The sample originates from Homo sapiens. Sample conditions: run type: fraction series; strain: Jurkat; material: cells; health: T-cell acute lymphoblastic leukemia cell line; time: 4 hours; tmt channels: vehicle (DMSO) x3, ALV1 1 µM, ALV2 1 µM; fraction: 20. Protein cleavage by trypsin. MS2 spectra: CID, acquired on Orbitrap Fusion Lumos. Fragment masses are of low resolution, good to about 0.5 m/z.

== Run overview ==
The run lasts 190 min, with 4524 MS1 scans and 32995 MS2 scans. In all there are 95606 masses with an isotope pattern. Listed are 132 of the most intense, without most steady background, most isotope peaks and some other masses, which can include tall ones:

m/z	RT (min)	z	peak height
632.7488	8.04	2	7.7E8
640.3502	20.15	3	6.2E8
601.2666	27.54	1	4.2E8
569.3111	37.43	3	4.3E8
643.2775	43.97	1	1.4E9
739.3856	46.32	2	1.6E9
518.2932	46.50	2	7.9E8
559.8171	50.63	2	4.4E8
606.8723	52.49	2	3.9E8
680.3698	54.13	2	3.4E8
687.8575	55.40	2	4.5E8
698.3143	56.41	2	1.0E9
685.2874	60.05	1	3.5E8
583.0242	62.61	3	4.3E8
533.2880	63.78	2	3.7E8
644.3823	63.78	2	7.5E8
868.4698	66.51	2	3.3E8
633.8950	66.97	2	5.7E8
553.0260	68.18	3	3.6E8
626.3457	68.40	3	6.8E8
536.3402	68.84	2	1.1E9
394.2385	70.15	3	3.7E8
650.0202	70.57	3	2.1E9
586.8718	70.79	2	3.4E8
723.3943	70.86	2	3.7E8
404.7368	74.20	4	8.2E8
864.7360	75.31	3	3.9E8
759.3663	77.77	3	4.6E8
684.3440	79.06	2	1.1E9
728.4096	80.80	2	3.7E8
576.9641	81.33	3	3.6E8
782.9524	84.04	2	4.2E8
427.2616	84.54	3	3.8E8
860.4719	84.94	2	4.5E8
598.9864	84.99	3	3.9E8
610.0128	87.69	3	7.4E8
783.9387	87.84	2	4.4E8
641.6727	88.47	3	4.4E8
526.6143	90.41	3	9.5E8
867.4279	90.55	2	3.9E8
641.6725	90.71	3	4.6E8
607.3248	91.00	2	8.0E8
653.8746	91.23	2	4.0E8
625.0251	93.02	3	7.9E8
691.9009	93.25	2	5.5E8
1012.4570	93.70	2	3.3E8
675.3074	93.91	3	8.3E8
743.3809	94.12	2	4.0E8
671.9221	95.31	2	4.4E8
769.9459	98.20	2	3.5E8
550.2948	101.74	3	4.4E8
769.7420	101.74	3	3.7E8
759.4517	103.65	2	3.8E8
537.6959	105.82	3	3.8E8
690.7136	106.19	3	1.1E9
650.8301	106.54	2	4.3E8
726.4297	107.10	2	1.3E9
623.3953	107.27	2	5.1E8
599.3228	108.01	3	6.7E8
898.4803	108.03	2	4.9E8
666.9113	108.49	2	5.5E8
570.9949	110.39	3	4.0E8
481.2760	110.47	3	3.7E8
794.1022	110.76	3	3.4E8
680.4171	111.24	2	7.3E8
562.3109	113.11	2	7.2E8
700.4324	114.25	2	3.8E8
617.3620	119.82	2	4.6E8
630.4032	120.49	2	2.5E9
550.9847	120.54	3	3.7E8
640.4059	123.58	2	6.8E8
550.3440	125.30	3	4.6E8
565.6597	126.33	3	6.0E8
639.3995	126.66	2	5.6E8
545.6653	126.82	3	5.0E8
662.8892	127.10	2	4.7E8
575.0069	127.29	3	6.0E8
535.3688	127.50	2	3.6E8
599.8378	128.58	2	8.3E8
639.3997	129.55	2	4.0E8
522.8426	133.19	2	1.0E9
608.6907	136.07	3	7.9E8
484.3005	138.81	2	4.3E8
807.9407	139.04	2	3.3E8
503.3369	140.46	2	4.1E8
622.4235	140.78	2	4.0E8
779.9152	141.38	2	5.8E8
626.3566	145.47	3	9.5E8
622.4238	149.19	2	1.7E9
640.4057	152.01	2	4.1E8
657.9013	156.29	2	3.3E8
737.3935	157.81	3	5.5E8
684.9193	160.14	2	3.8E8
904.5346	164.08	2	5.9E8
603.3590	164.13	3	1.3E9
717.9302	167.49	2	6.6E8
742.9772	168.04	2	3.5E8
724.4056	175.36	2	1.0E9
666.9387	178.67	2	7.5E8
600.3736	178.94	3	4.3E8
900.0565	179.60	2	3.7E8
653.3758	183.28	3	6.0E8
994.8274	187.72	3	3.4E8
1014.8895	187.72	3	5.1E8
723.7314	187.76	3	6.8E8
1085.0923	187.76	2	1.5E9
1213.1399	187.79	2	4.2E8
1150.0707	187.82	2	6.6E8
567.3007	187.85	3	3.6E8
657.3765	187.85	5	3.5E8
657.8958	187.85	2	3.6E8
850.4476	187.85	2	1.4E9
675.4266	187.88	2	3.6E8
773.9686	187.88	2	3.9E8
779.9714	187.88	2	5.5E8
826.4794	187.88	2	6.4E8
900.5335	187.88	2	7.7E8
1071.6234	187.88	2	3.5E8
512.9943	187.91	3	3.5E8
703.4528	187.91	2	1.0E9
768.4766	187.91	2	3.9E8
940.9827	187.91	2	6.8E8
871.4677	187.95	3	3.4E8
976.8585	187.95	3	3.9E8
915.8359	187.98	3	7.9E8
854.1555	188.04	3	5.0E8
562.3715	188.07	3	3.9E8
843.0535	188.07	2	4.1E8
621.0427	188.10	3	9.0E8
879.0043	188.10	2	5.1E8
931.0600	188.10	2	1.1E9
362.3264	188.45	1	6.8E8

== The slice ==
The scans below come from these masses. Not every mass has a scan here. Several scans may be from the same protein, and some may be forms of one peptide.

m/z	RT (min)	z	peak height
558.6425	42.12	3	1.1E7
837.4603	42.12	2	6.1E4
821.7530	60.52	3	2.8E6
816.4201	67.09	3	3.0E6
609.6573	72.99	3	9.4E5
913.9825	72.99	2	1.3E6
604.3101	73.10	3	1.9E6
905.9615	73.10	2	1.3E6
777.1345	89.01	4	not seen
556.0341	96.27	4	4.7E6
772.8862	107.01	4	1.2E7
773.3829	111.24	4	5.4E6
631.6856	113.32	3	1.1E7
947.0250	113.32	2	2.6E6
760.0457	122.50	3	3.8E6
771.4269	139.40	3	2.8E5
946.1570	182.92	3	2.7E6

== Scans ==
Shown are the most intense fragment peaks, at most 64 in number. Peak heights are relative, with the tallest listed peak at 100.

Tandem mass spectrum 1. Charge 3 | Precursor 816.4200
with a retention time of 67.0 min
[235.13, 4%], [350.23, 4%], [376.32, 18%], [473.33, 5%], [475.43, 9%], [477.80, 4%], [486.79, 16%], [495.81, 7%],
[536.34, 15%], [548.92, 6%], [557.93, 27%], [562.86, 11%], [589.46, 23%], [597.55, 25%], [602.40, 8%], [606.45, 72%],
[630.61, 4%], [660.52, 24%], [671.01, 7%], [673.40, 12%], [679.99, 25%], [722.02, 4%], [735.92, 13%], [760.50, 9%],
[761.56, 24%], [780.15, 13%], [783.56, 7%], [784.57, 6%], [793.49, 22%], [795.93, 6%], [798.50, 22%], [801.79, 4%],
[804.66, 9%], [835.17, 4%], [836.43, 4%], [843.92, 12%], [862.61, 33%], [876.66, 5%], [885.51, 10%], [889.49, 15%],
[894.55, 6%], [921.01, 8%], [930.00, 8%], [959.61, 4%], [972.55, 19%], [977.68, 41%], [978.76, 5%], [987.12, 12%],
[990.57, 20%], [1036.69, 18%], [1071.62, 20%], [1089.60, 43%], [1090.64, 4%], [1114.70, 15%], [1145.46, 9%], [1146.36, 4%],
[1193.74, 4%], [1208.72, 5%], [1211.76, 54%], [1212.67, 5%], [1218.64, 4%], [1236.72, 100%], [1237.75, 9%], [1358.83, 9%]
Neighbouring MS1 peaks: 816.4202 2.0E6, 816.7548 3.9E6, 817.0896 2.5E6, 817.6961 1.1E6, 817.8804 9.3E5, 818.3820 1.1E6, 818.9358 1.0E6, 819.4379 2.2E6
Best candidate: [+229.1629]-NEEASETVFPHDTTANVK[+229.1629] (almost certain, 99%)
Source protein: Breast cancer type 2 susceptibility protein (BRCA2, P51587)
Peak identities:
  376.32 y(1)
  473.33 b(2)
  475.43 y(2)
  495.81 b(7)++
  557.93 y(8)++
  589.46 y(3)
  597.55 y(9)-H2O++
  602.40 b(3)
  606.45 y(9)++
  660.52 y(4)
  671.01 y(10)-H2O++
  673.40 b(4)
  679.99 y(10)++
  735.92 b(11)++
  760.50 b(5)
  761.56 y(5)
  780.15 y(12)++
  793.49 b(12)++
  835.17 b(13)-H2O++
  843.92 b(13)++
  862.61 y(6)
  885.51 b(14)-H2O++
  889.49 b(6)
  894.55 b(14)++
  921.01 b(15)-H2O++
  930.00 b(15)++
  959.61 y(7)-H2O
  972.55 b(7)-H2O
  977.68 y(7)
  978.76 y(7) iso1
  987.12 b(16)++
  990.57 b(7)
  1036.69 b(17)++
  1071.62 b(8)-H2O
  1089.60 b(8)
  1090.64 b(8) iso1
  1114.70 y(8)
  1193.74 y(9)-H2O
  1211.76 y(9)
  1212.67 y(9) iso1
  1218.64 b(9)-H2O
  1236.72 b(9)
  1237.75 b(9) iso1
  1358.83 y(10)

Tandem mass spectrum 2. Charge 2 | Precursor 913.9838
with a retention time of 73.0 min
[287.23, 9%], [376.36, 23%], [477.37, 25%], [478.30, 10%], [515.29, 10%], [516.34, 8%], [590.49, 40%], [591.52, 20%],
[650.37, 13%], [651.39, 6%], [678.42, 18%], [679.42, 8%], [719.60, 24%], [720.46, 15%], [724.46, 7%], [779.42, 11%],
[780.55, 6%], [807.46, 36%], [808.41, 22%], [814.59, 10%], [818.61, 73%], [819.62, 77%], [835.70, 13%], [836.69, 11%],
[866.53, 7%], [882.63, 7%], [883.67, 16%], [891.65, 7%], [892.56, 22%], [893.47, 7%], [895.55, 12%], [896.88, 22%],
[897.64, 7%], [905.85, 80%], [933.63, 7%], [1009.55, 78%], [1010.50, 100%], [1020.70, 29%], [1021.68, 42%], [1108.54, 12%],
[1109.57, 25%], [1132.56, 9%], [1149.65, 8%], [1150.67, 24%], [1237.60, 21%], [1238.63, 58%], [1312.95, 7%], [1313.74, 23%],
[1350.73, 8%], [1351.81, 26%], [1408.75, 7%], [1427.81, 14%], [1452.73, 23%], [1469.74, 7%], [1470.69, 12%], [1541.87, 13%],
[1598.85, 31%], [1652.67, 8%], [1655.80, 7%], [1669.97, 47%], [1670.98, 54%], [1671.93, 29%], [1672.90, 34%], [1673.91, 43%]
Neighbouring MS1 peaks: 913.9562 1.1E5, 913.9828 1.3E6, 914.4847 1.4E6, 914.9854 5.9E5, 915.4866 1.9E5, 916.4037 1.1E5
Best candidate: [+229.1629]-GNNYESDVELTK[+229.1629] (almost certain, 99%)
Source protein: Breast cancer type 2 susceptibility protein (BRCA2, P51587)
Peak identities:
  287.23 b(1)
  376.36 y(1)
  477.37 y(2)
  478.30 y(2) iso1
  515.29 b(3)
  590.49 y(3)
  591.52 y(3) iso1
  650.37 a(4)
  678.42 b(4)
  679.42 b(4) iso1
  719.60 y(4)
  720.46 y(4) iso1
  779.42 a(5)
  807.46 b(5)
  808.41 b(5) iso1
  818.61 y(5)
  866.53 a(6)
  933.63 y(6)
  1009.55 b(7)
  1020.70 y(7)
  1108.54 b(8)
  1149.65 y(8)
  1237.60 b(9)
  1312.95 y(9)
  1350.73 b(10)
  1408.75 y(10)-H2O

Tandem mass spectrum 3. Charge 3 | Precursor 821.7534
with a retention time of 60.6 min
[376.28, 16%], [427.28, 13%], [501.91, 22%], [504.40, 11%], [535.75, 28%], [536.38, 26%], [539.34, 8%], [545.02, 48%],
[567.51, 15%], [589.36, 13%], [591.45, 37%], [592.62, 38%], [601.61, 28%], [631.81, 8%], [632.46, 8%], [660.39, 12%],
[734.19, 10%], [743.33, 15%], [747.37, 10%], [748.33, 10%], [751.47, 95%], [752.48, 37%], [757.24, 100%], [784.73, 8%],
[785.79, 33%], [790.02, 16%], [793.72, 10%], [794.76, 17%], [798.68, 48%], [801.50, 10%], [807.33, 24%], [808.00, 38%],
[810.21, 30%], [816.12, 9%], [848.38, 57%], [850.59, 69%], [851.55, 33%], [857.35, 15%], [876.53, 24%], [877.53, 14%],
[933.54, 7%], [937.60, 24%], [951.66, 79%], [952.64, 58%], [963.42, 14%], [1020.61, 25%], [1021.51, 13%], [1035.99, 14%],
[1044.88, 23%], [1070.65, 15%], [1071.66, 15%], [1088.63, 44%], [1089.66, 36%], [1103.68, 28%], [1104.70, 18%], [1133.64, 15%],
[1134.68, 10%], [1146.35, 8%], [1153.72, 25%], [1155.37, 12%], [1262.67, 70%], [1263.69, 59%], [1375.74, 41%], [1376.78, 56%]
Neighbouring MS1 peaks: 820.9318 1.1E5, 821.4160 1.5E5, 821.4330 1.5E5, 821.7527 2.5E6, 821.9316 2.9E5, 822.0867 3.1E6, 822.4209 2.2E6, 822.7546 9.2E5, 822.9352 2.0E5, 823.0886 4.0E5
Best candidate: [+229.1629]-ETEASESGLEIHTVC[+57.0215]SQK[+229.1629] (almost certain, 99%)
Source protein: Breast cancer type 2 susceptibility protein (BRCA2, P51587)
Peak identities:
  376.28 y(1) or y(4)++
  504.40 y(2)
  545.02 y(7)++
  567.51 b(9)++
  589.36 b(3)
  591.45 y(3)
  601.61 y(8)++
  631.81 b(10)++
  660.39 b(4)
  747.37 b(5)
  751.47 y(4)
  752.48 y(4) iso1
  757.24 b(12)++
  794.76 y(12)++
  798.68 b(13)-H2O++
  807.33 b(13)++
  816.12 precursor-H2O+++
  850.59 y(5)
  851.55 y(5) iso1
  876.53 b(6)
  877.53 b(6) iso1
  933.54 y(6)-H2O
  951.66 y(6)
  952.64 y(6) iso1
  963.42 b(7)
  1020.61 b(8)
  1021.51 b(8) iso1
  1044.88 b(17)++ or y(17)-NH3++
  1070.65 y(7)-H2O
  1071.66 y(7)-NH3
  1088.63 y(7)
  1089.66 y(7) iso1
  1133.64 b(9)
  1134.68 b(9) iso1
  1262.67 b(10)
  1263.69 b(10) iso1
  1375.74 b(11)

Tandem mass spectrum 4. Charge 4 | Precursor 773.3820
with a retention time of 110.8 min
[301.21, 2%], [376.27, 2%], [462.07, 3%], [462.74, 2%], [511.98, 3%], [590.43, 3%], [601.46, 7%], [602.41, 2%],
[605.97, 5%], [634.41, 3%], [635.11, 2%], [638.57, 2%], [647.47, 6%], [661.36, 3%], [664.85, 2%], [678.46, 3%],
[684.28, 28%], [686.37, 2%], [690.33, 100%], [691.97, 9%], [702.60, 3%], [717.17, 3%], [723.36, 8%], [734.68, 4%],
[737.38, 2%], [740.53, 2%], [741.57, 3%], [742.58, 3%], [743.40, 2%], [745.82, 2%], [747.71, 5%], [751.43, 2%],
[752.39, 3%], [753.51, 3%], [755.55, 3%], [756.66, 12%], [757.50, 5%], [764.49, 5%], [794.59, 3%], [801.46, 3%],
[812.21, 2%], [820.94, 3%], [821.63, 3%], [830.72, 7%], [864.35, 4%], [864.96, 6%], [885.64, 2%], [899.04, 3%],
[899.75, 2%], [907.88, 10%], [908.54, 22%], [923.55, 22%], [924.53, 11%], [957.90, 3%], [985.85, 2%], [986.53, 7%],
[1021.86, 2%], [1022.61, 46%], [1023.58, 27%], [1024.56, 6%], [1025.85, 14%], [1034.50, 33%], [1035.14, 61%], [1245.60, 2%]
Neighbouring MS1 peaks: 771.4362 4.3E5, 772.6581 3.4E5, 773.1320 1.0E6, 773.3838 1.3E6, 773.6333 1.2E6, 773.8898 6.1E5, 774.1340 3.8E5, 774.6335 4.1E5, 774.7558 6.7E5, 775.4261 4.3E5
Best candidate: [+229.1629]-QTMGFEVPGVSSEEN[+0.9840]GHSFHTPQK[+229.1629] with an M+1 precursor (highly likely, 90%)
Source protein: HBS1-like protein (HBS1L, Q9Y450)
Peak identities:
  376.27 y(1)
  590.43 b(3)
  601.46 y(3)
  602.41 y(3) iso1
  634.41 y(9)++
  647.47 b(4)
  684.28 y(17)-H2O+++
  690.33 y(17)+++
  691.97 y(10)++
  702.60 y(4)
  723.36 y(18)+++
  756.66 y(11)++
  794.59 b(5)
  820.94 y(12)++
  907.88 y(14)++
  923.55 b(6)
  924.53 b(6) iso1
  1022.61 b(7)
  1023.58 b(7) iso1
  1025.85 y(17)-H2O++
  1034.50 y(17)++

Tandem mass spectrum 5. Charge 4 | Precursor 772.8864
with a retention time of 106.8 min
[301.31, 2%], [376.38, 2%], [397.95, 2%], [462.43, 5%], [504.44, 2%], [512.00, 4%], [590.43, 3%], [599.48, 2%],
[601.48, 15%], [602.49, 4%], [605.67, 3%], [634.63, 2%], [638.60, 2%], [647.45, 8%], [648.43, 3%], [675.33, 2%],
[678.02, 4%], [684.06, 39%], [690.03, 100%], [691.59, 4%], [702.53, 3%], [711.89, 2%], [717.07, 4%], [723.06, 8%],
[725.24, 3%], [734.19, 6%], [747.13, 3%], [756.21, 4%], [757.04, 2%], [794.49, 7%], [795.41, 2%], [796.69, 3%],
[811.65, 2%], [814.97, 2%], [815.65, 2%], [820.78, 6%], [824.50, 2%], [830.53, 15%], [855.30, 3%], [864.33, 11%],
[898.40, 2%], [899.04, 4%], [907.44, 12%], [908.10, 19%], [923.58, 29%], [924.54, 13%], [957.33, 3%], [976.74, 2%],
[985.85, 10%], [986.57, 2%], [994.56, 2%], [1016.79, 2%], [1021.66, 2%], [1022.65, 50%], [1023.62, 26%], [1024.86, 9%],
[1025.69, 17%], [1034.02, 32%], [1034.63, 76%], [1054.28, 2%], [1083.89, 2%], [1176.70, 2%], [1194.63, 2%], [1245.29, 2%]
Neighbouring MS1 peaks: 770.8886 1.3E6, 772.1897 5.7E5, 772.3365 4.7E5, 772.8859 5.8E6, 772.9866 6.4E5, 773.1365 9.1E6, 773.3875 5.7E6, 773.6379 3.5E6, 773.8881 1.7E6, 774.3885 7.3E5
Best candidate: [+229.1629]-QTMGFEVPGVSSEENGHSFHTPQK[+229.1629] (almost certain, 99%)
Source protein: HBS1-like protein (HBS1L, Q9Y450)
Peak identities:
  376.38 y(1)
  504.44 y(2)
  590.43 b(3)
  601.48 y(3)
  602.49 y(3) iso1
  647.45 b(4)
  648.43 b(4) iso1
  690.03 y(17)+++
  691.59 y(10)++
  702.53 y(4)
  794.49 b(5)
  795.41 b(5) iso1
  820.78 y(12)++
  830.53 b(21)+++
  864.33 y(13)++
  907.44 y(14)++
  923.58 b(6)
  924.54 b(6) iso1
  957.33 y(15)++
  985.85 y(16)++
  1022.65 b(7)
  1023.62 b(7) iso1
  1034.02 y(17)++
  1083.89 y(18)++
  1176.70 b(9)

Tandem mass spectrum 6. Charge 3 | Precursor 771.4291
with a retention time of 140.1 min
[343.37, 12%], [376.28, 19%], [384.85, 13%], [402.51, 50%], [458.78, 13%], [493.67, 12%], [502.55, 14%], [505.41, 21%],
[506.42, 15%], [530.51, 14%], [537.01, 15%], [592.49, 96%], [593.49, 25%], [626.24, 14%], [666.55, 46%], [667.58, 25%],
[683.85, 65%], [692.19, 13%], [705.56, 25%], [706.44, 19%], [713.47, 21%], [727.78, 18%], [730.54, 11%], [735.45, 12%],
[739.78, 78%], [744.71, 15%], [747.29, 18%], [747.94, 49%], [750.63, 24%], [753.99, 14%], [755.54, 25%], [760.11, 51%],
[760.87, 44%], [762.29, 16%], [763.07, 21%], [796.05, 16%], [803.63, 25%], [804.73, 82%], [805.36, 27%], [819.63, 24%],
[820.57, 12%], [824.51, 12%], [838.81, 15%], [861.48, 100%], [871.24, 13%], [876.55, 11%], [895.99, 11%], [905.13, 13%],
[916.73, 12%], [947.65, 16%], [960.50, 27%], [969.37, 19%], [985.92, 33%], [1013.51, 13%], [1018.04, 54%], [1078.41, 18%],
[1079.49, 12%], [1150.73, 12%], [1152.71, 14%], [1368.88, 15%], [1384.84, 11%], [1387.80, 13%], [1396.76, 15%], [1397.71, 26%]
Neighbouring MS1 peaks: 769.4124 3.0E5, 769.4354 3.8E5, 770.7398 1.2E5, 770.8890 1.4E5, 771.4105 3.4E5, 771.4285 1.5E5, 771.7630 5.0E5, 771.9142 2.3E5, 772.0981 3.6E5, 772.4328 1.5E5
Best candidate: [+229.1629]-IPLLHISSC[+57.0215]DQNISEK[+229.1629] (almost certain, 99%)
Source protein: Breast cancer type 2 susceptibility protein (BRCA2, P51587)
Peak identities:
  343.37 b(1)
  376.28 y(1)
  402.51 b(5)++
  502.55 b(7)++
  505.41 y(2)
  537.01 b(8)-H2O++
  592.49 y(3)
  593.49 y(3) iso1
  626.24 b(9)++
  666.55 b(4)
  667.58 b(4) iso1
  683.85 b(10)++
  705.56 y(4)
  755.54 y(11)++
  803.63 b(5)
  804.73 b(12)++
  819.63 y(5)
  820.57 y(5) iso1
  916.73 b(6)
  947.65 y(6)
  969.37 b(15)++
  985.92 y(15)++
  1396.76 y(10)

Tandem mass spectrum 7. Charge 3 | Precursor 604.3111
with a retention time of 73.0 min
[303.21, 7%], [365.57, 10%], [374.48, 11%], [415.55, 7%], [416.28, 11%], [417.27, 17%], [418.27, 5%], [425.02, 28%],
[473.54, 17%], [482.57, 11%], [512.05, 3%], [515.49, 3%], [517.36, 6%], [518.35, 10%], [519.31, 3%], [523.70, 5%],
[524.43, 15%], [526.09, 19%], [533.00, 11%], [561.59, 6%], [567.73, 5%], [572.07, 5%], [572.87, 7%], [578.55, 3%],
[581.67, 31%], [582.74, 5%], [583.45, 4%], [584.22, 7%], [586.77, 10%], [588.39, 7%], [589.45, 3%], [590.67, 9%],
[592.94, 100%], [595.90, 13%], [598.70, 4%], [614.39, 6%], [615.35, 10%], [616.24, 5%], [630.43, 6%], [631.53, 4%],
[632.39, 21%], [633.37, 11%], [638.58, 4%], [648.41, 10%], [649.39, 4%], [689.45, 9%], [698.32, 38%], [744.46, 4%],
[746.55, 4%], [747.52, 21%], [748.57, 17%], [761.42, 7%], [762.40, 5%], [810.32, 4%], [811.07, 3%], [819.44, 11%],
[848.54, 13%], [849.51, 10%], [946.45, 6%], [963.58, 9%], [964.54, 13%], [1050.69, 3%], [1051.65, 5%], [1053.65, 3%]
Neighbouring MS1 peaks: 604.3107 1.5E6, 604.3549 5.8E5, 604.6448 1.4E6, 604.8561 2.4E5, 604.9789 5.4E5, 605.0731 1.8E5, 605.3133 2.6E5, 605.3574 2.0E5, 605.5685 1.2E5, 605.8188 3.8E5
Best candidate: [+229.1629]-FIASVTDSENTNQR (almost certain, 99%)
Source protein: Breast cancer type 2 susceptibility protein (BRCA2, P51587)
Peak identities:
  303.21 y(2)
  374.48 b(5)++
  417.27 y(3)
  418.27 y(3) iso1
  425.02 y(7)++ or b(6)++
  473.54 b(7)-H2O++ or y(8)-H2O++
  482.57 b(7)++ or y(8)++
  518.35 y(4)
  519.31 y(4) iso1
  526.09 b(8)++
  533.00 y(9)++
  590.67 b(9)++
  614.39 y(5)-H2O
  615.35 y(5)-NH3
  616.24 y(5)-NH3 iso1
  630.43 b(4)-H2O
  632.39 y(5)
  633.37 y(5) iso1
  648.41 b(4)
  649.39 b(4) iso1
  698.32 b(11)++
  747.52 b(5)
  761.42 y(6)
  848.54 b(6) or y(7)
  946.45 y(8)-NH3
  963.58 b(7)
  1050.69 b(8)

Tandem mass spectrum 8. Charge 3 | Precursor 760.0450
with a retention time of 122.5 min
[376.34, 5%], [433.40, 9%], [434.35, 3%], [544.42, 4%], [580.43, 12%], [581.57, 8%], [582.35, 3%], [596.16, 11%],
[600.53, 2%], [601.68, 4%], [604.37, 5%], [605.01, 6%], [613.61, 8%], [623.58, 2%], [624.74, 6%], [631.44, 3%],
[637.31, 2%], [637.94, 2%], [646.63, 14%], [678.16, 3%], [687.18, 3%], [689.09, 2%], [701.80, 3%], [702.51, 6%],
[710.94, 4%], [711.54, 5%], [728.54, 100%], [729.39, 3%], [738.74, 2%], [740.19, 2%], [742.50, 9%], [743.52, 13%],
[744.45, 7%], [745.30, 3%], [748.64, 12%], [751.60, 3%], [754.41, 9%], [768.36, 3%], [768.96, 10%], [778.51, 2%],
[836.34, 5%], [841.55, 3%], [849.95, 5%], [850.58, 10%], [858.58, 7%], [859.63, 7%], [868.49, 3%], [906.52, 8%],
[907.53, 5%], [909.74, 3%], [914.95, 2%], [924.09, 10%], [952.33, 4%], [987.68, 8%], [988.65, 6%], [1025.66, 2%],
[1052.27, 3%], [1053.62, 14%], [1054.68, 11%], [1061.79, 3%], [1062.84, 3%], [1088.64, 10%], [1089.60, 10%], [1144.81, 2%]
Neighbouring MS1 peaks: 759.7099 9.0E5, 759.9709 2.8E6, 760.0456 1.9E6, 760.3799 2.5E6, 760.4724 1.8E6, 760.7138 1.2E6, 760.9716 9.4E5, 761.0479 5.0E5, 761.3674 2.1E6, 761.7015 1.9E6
Best candidate: [+229.1629]-NAESFQFHTEDYFGK[+229.1629] (almost certain, 99%)
Source protein: Breast cancer type 2 susceptibility protein (BRCA2, P51587)
Peak identities:
  376.34 y(1)
  433.40 y(2)
  434.35 y(2) iso1
  544.42 b(3)
  580.43 y(3)
  596.16 b(8)++
  613.61 y(8)++
  631.44 b(4)
  646.63 b(9)++
  710.94 b(10)++
  743.52 y(4)
  744.45 y(4) iso1
  754.41 precursor-H2O+++
  778.51 b(5)
  849.95 b(12)++
  858.58 y(5)
  906.52 b(6)
  907.53 b(6) iso1
  987.68 y(6)
  988.65 y(6) iso1
  1053.62 b(7)
  1054.68 b(7) iso1
  1088.64 y(7)

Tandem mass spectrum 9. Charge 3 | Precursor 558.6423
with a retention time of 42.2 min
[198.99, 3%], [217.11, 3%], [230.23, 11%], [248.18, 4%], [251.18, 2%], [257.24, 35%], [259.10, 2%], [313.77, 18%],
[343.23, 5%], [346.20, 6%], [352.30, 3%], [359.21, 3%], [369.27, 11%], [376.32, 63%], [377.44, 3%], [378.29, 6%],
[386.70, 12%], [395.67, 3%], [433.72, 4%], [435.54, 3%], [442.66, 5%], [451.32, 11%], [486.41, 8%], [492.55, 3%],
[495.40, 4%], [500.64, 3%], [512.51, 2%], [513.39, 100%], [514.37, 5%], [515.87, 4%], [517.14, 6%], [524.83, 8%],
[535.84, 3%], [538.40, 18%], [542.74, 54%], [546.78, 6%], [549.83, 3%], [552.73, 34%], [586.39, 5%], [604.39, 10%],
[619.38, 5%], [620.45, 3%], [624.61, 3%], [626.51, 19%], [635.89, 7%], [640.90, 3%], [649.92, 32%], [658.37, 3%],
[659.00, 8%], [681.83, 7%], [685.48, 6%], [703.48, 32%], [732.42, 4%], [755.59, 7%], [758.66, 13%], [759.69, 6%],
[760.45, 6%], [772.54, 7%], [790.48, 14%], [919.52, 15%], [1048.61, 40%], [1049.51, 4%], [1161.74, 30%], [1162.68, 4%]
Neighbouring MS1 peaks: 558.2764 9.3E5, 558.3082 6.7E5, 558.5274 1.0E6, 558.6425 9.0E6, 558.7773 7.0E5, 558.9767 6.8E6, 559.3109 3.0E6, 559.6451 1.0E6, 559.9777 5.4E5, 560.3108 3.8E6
Best candidate: [+229.1629]-EASSVSEELHK[+229.1629] (almost certain, 99%)
Source protein: Alpha-ketoglutarate-dependent dioxygenase FTO (FTO, Q9C0B1)
Peak identities:
  257.24 y(2)++
  313.77 y(3)++
  343.23 b(5)-H2O++
  352.30 b(5)++
  359.21 b(1)
  376.32 y(1)
  377.44 y(1) iso1
  378.29 y(4)++
  386.70 y(8)+++ or b(6)-H2O++
  451.32 b(7)-H2O++
  486.41 y(6)++
  495.40 y(2)-H2O
  513.39 y(2)
  514.37 y(2) iso1
  515.87 b(8)-H2O++
  524.83 b(8)++
  535.84 y(7)++
  552.73 precursor-H2O+++
  586.39 b(4)-H2O
  604.39 b(4)
  626.51 y(3)
  640.90 b(10)-H2O++
  649.92 b(10)++
  658.37 y(10)++
  685.48 b(5)-H2O
  703.48 b(5)
  755.59 y(4)
  790.48 b(6)
  919.52 b(7)
  1048.61 b(8)
  1049.51 b(8) iso1
  1161.74 b(9)
  1162.68 b(9) iso1

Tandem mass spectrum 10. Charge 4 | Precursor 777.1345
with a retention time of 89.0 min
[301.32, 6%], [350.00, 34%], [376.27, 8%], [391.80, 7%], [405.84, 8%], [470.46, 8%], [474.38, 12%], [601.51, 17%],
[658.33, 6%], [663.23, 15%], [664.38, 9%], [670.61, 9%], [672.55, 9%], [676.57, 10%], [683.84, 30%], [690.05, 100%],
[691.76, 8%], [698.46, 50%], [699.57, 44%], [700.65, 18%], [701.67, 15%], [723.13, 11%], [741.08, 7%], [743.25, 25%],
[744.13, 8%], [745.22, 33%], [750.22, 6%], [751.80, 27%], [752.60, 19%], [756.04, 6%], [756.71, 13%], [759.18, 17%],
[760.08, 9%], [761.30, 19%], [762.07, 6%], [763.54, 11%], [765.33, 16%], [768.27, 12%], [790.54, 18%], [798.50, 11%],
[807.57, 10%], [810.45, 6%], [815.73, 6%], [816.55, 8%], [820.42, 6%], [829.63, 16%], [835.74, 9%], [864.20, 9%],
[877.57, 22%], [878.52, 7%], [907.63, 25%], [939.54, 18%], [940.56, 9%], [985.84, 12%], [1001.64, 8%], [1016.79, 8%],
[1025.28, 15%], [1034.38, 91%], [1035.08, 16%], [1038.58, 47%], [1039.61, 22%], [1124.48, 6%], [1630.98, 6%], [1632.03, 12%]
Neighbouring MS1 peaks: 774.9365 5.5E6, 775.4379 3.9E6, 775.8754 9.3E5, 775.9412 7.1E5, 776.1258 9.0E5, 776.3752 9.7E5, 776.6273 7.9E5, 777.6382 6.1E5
Best candidate: [+229.1629]-QTM[+15.9949]GFEVPGVSSEENGHSFHTPQK[+229.1629] with an M+1 precursor (more likely than not, 80%); alternatively [+229.1629]-QTM[+15.9949]GFEVPGVSSEEN[+0.9840]GHSFHTPQK[+229.1629] (less likely, 20%)
Source protein: HBS1-like protein (HBS1L, Q9Y450)
Peak identities, assuming the first:
  301.32 y(3)++
  376.27 y(1)
  405.84 b(5)++
  470.46 b(6)++
  601.51 y(3)
  663.23 b(4)
  683.84 y(17)-H2O+++
  690.05 y(17)+++ or b(11)++
  691.76 y(10)++
  723.13 y(18)+++
  756.04 y(11)++
  810.45 b(5)
  820.42 y(12)++
  835.74 b(21)+++
  864.20 y(13)++
  907.63 y(14)++
  939.54 b(6)
  940.56 b(6) iso1
  985.84 y(16)++
  1016.79 b(17)++
  1025.28 y(17)-H2O++
  1034.38 y(17)++
  1038.58 b(7)
  1039.61 b(7) iso1
  1124.48 b(19)-H2O++

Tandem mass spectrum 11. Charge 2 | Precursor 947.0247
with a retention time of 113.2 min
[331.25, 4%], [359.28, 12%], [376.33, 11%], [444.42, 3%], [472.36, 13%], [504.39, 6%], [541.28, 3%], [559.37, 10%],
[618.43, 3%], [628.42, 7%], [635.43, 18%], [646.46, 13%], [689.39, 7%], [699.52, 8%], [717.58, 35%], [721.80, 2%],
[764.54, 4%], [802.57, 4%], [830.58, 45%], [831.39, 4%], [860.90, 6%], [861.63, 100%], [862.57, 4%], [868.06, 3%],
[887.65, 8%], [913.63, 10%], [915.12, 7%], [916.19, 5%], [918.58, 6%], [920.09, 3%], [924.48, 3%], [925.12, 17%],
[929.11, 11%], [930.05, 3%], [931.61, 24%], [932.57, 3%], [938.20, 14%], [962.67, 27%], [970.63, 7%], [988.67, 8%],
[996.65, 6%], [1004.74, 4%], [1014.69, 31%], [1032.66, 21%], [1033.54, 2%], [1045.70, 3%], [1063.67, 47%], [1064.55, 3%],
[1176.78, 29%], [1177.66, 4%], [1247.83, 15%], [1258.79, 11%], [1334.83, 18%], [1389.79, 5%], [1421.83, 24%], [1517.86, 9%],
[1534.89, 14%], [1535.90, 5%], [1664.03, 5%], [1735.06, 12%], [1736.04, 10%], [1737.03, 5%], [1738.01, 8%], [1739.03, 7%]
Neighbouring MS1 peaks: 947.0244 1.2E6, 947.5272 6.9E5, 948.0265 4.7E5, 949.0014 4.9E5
Best candidate: [+229.1629]-ELSSALTTPEMQK[+229.1629] (almost certain, 99%)
Source protein: Homologous-pairing protein 2 homolog (PSMC3IP, Q9P2W1)
Peak identities:
  331.25 a(1)
  359.28 b(1)
  376.33 y(1)
  444.42 a(2)
  472.36 b(2)
  504.39 y(2)
  541.28 b(3)-H2O
  559.37 b(3)
  628.42 b(4)-H2O
  635.43 y(3)
  646.46 b(4)
  699.52 b(5)-H2O
  717.58 b(5)
  764.54 y(4)
  802.57 a(6)
  830.58 b(6)
  831.39 b(6) iso1
  861.63 y(5)
  862.57 y(5) iso1
  913.63 b(7)-H2O
  931.61 b(7)
  932.57 b(7) iso1
  938.20 precursor-H2O++
  962.67 y(6)
  1004.74 a(8)
  1014.69 b(8)-H2O
  1032.66 b(8)
  1033.54 b(8) iso1
  1045.70 y(7)-H2O
  1063.67 y(7)
  1064.55 y(7) iso1
  1176.78 y(8)
  1177.66 y(8) iso1
  1247.83 y(9)
  1258.79 b(10)
  1334.83 y(10)
  1389.79 b(11)
  1421.83 y(11)
  1517.86 b(12)
  1534.89 y(12)
  1535.90 y(12) iso1

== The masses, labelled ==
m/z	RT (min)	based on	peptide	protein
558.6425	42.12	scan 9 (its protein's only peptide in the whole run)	[+229.1629]-EASSVSEELHK[+229.1629]	FTO (rests on one peptide)
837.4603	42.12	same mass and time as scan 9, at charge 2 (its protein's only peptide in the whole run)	[+229.1629]-EASSVSEELHK[+229.1629]	FTO (rests on one peptide)
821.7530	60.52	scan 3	[+229.1629]-ETEASESGLEIHTVC[+57.0215]SQK[+229.1629]	BRCA2
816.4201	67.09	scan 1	[+229.1629]-NEEASETVFPHDTTANVK[+229.1629]	BRCA2
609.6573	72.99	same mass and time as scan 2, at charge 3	[+229.1629]-GNNYESDVELTK[+229.1629]	BRCA2
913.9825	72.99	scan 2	[+229.1629]-GNNYESDVELTK[+229.1629]	BRCA2
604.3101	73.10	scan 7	[+229.1629]-FIASVTDSENTNQR	BRCA2
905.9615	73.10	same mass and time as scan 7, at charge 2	[+229.1629]-FIASVTDSENTNQR	BRCA2
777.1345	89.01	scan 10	[+229.1629]-QTM[+15.9949]GFEVPGVSSEENGHSFHTPQK[+229.1629] with an M+1 precursor (uncertain)	HBS1L
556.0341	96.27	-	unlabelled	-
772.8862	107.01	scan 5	[+229.1629]-QTMGFEVPGVSSEENGHSFHTPQK[+229.1629]	HBS1L
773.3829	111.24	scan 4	[+229.1629]-QTMGFEVPGVSSEEN[+0.9840]GHSFHTPQK[+229.1629] with an M+1 precursor	HBS1L
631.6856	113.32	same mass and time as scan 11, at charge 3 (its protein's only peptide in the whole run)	[+229.1629]-ELSSALTTPEMQK[+229.1629]	PSMC3IP (rests on one peptide)
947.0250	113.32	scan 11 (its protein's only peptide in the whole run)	[+229.1629]-ELSSALTTPEMQK[+229.1629]	PSMC3IP (rests on one peptide)
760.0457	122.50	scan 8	[+229.1629]-NAESFQFHTEDYFGK[+229.1629]	BRCA2
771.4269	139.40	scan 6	[+229.1629]-IPLLHISSC[+57.0215]DQNISEK[+229.1629]	BRCA2
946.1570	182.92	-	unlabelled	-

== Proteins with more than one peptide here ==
- Scans 1, 2, 3, 6, 7 and 8: 6 peptides of Breast cancer type 2 susceptibility protein (BRCA2, P51587). These scans cover residues 213-230, 246-259, 411-426, 532-549, 800-811 and 2556-2570 of its 3418 residues.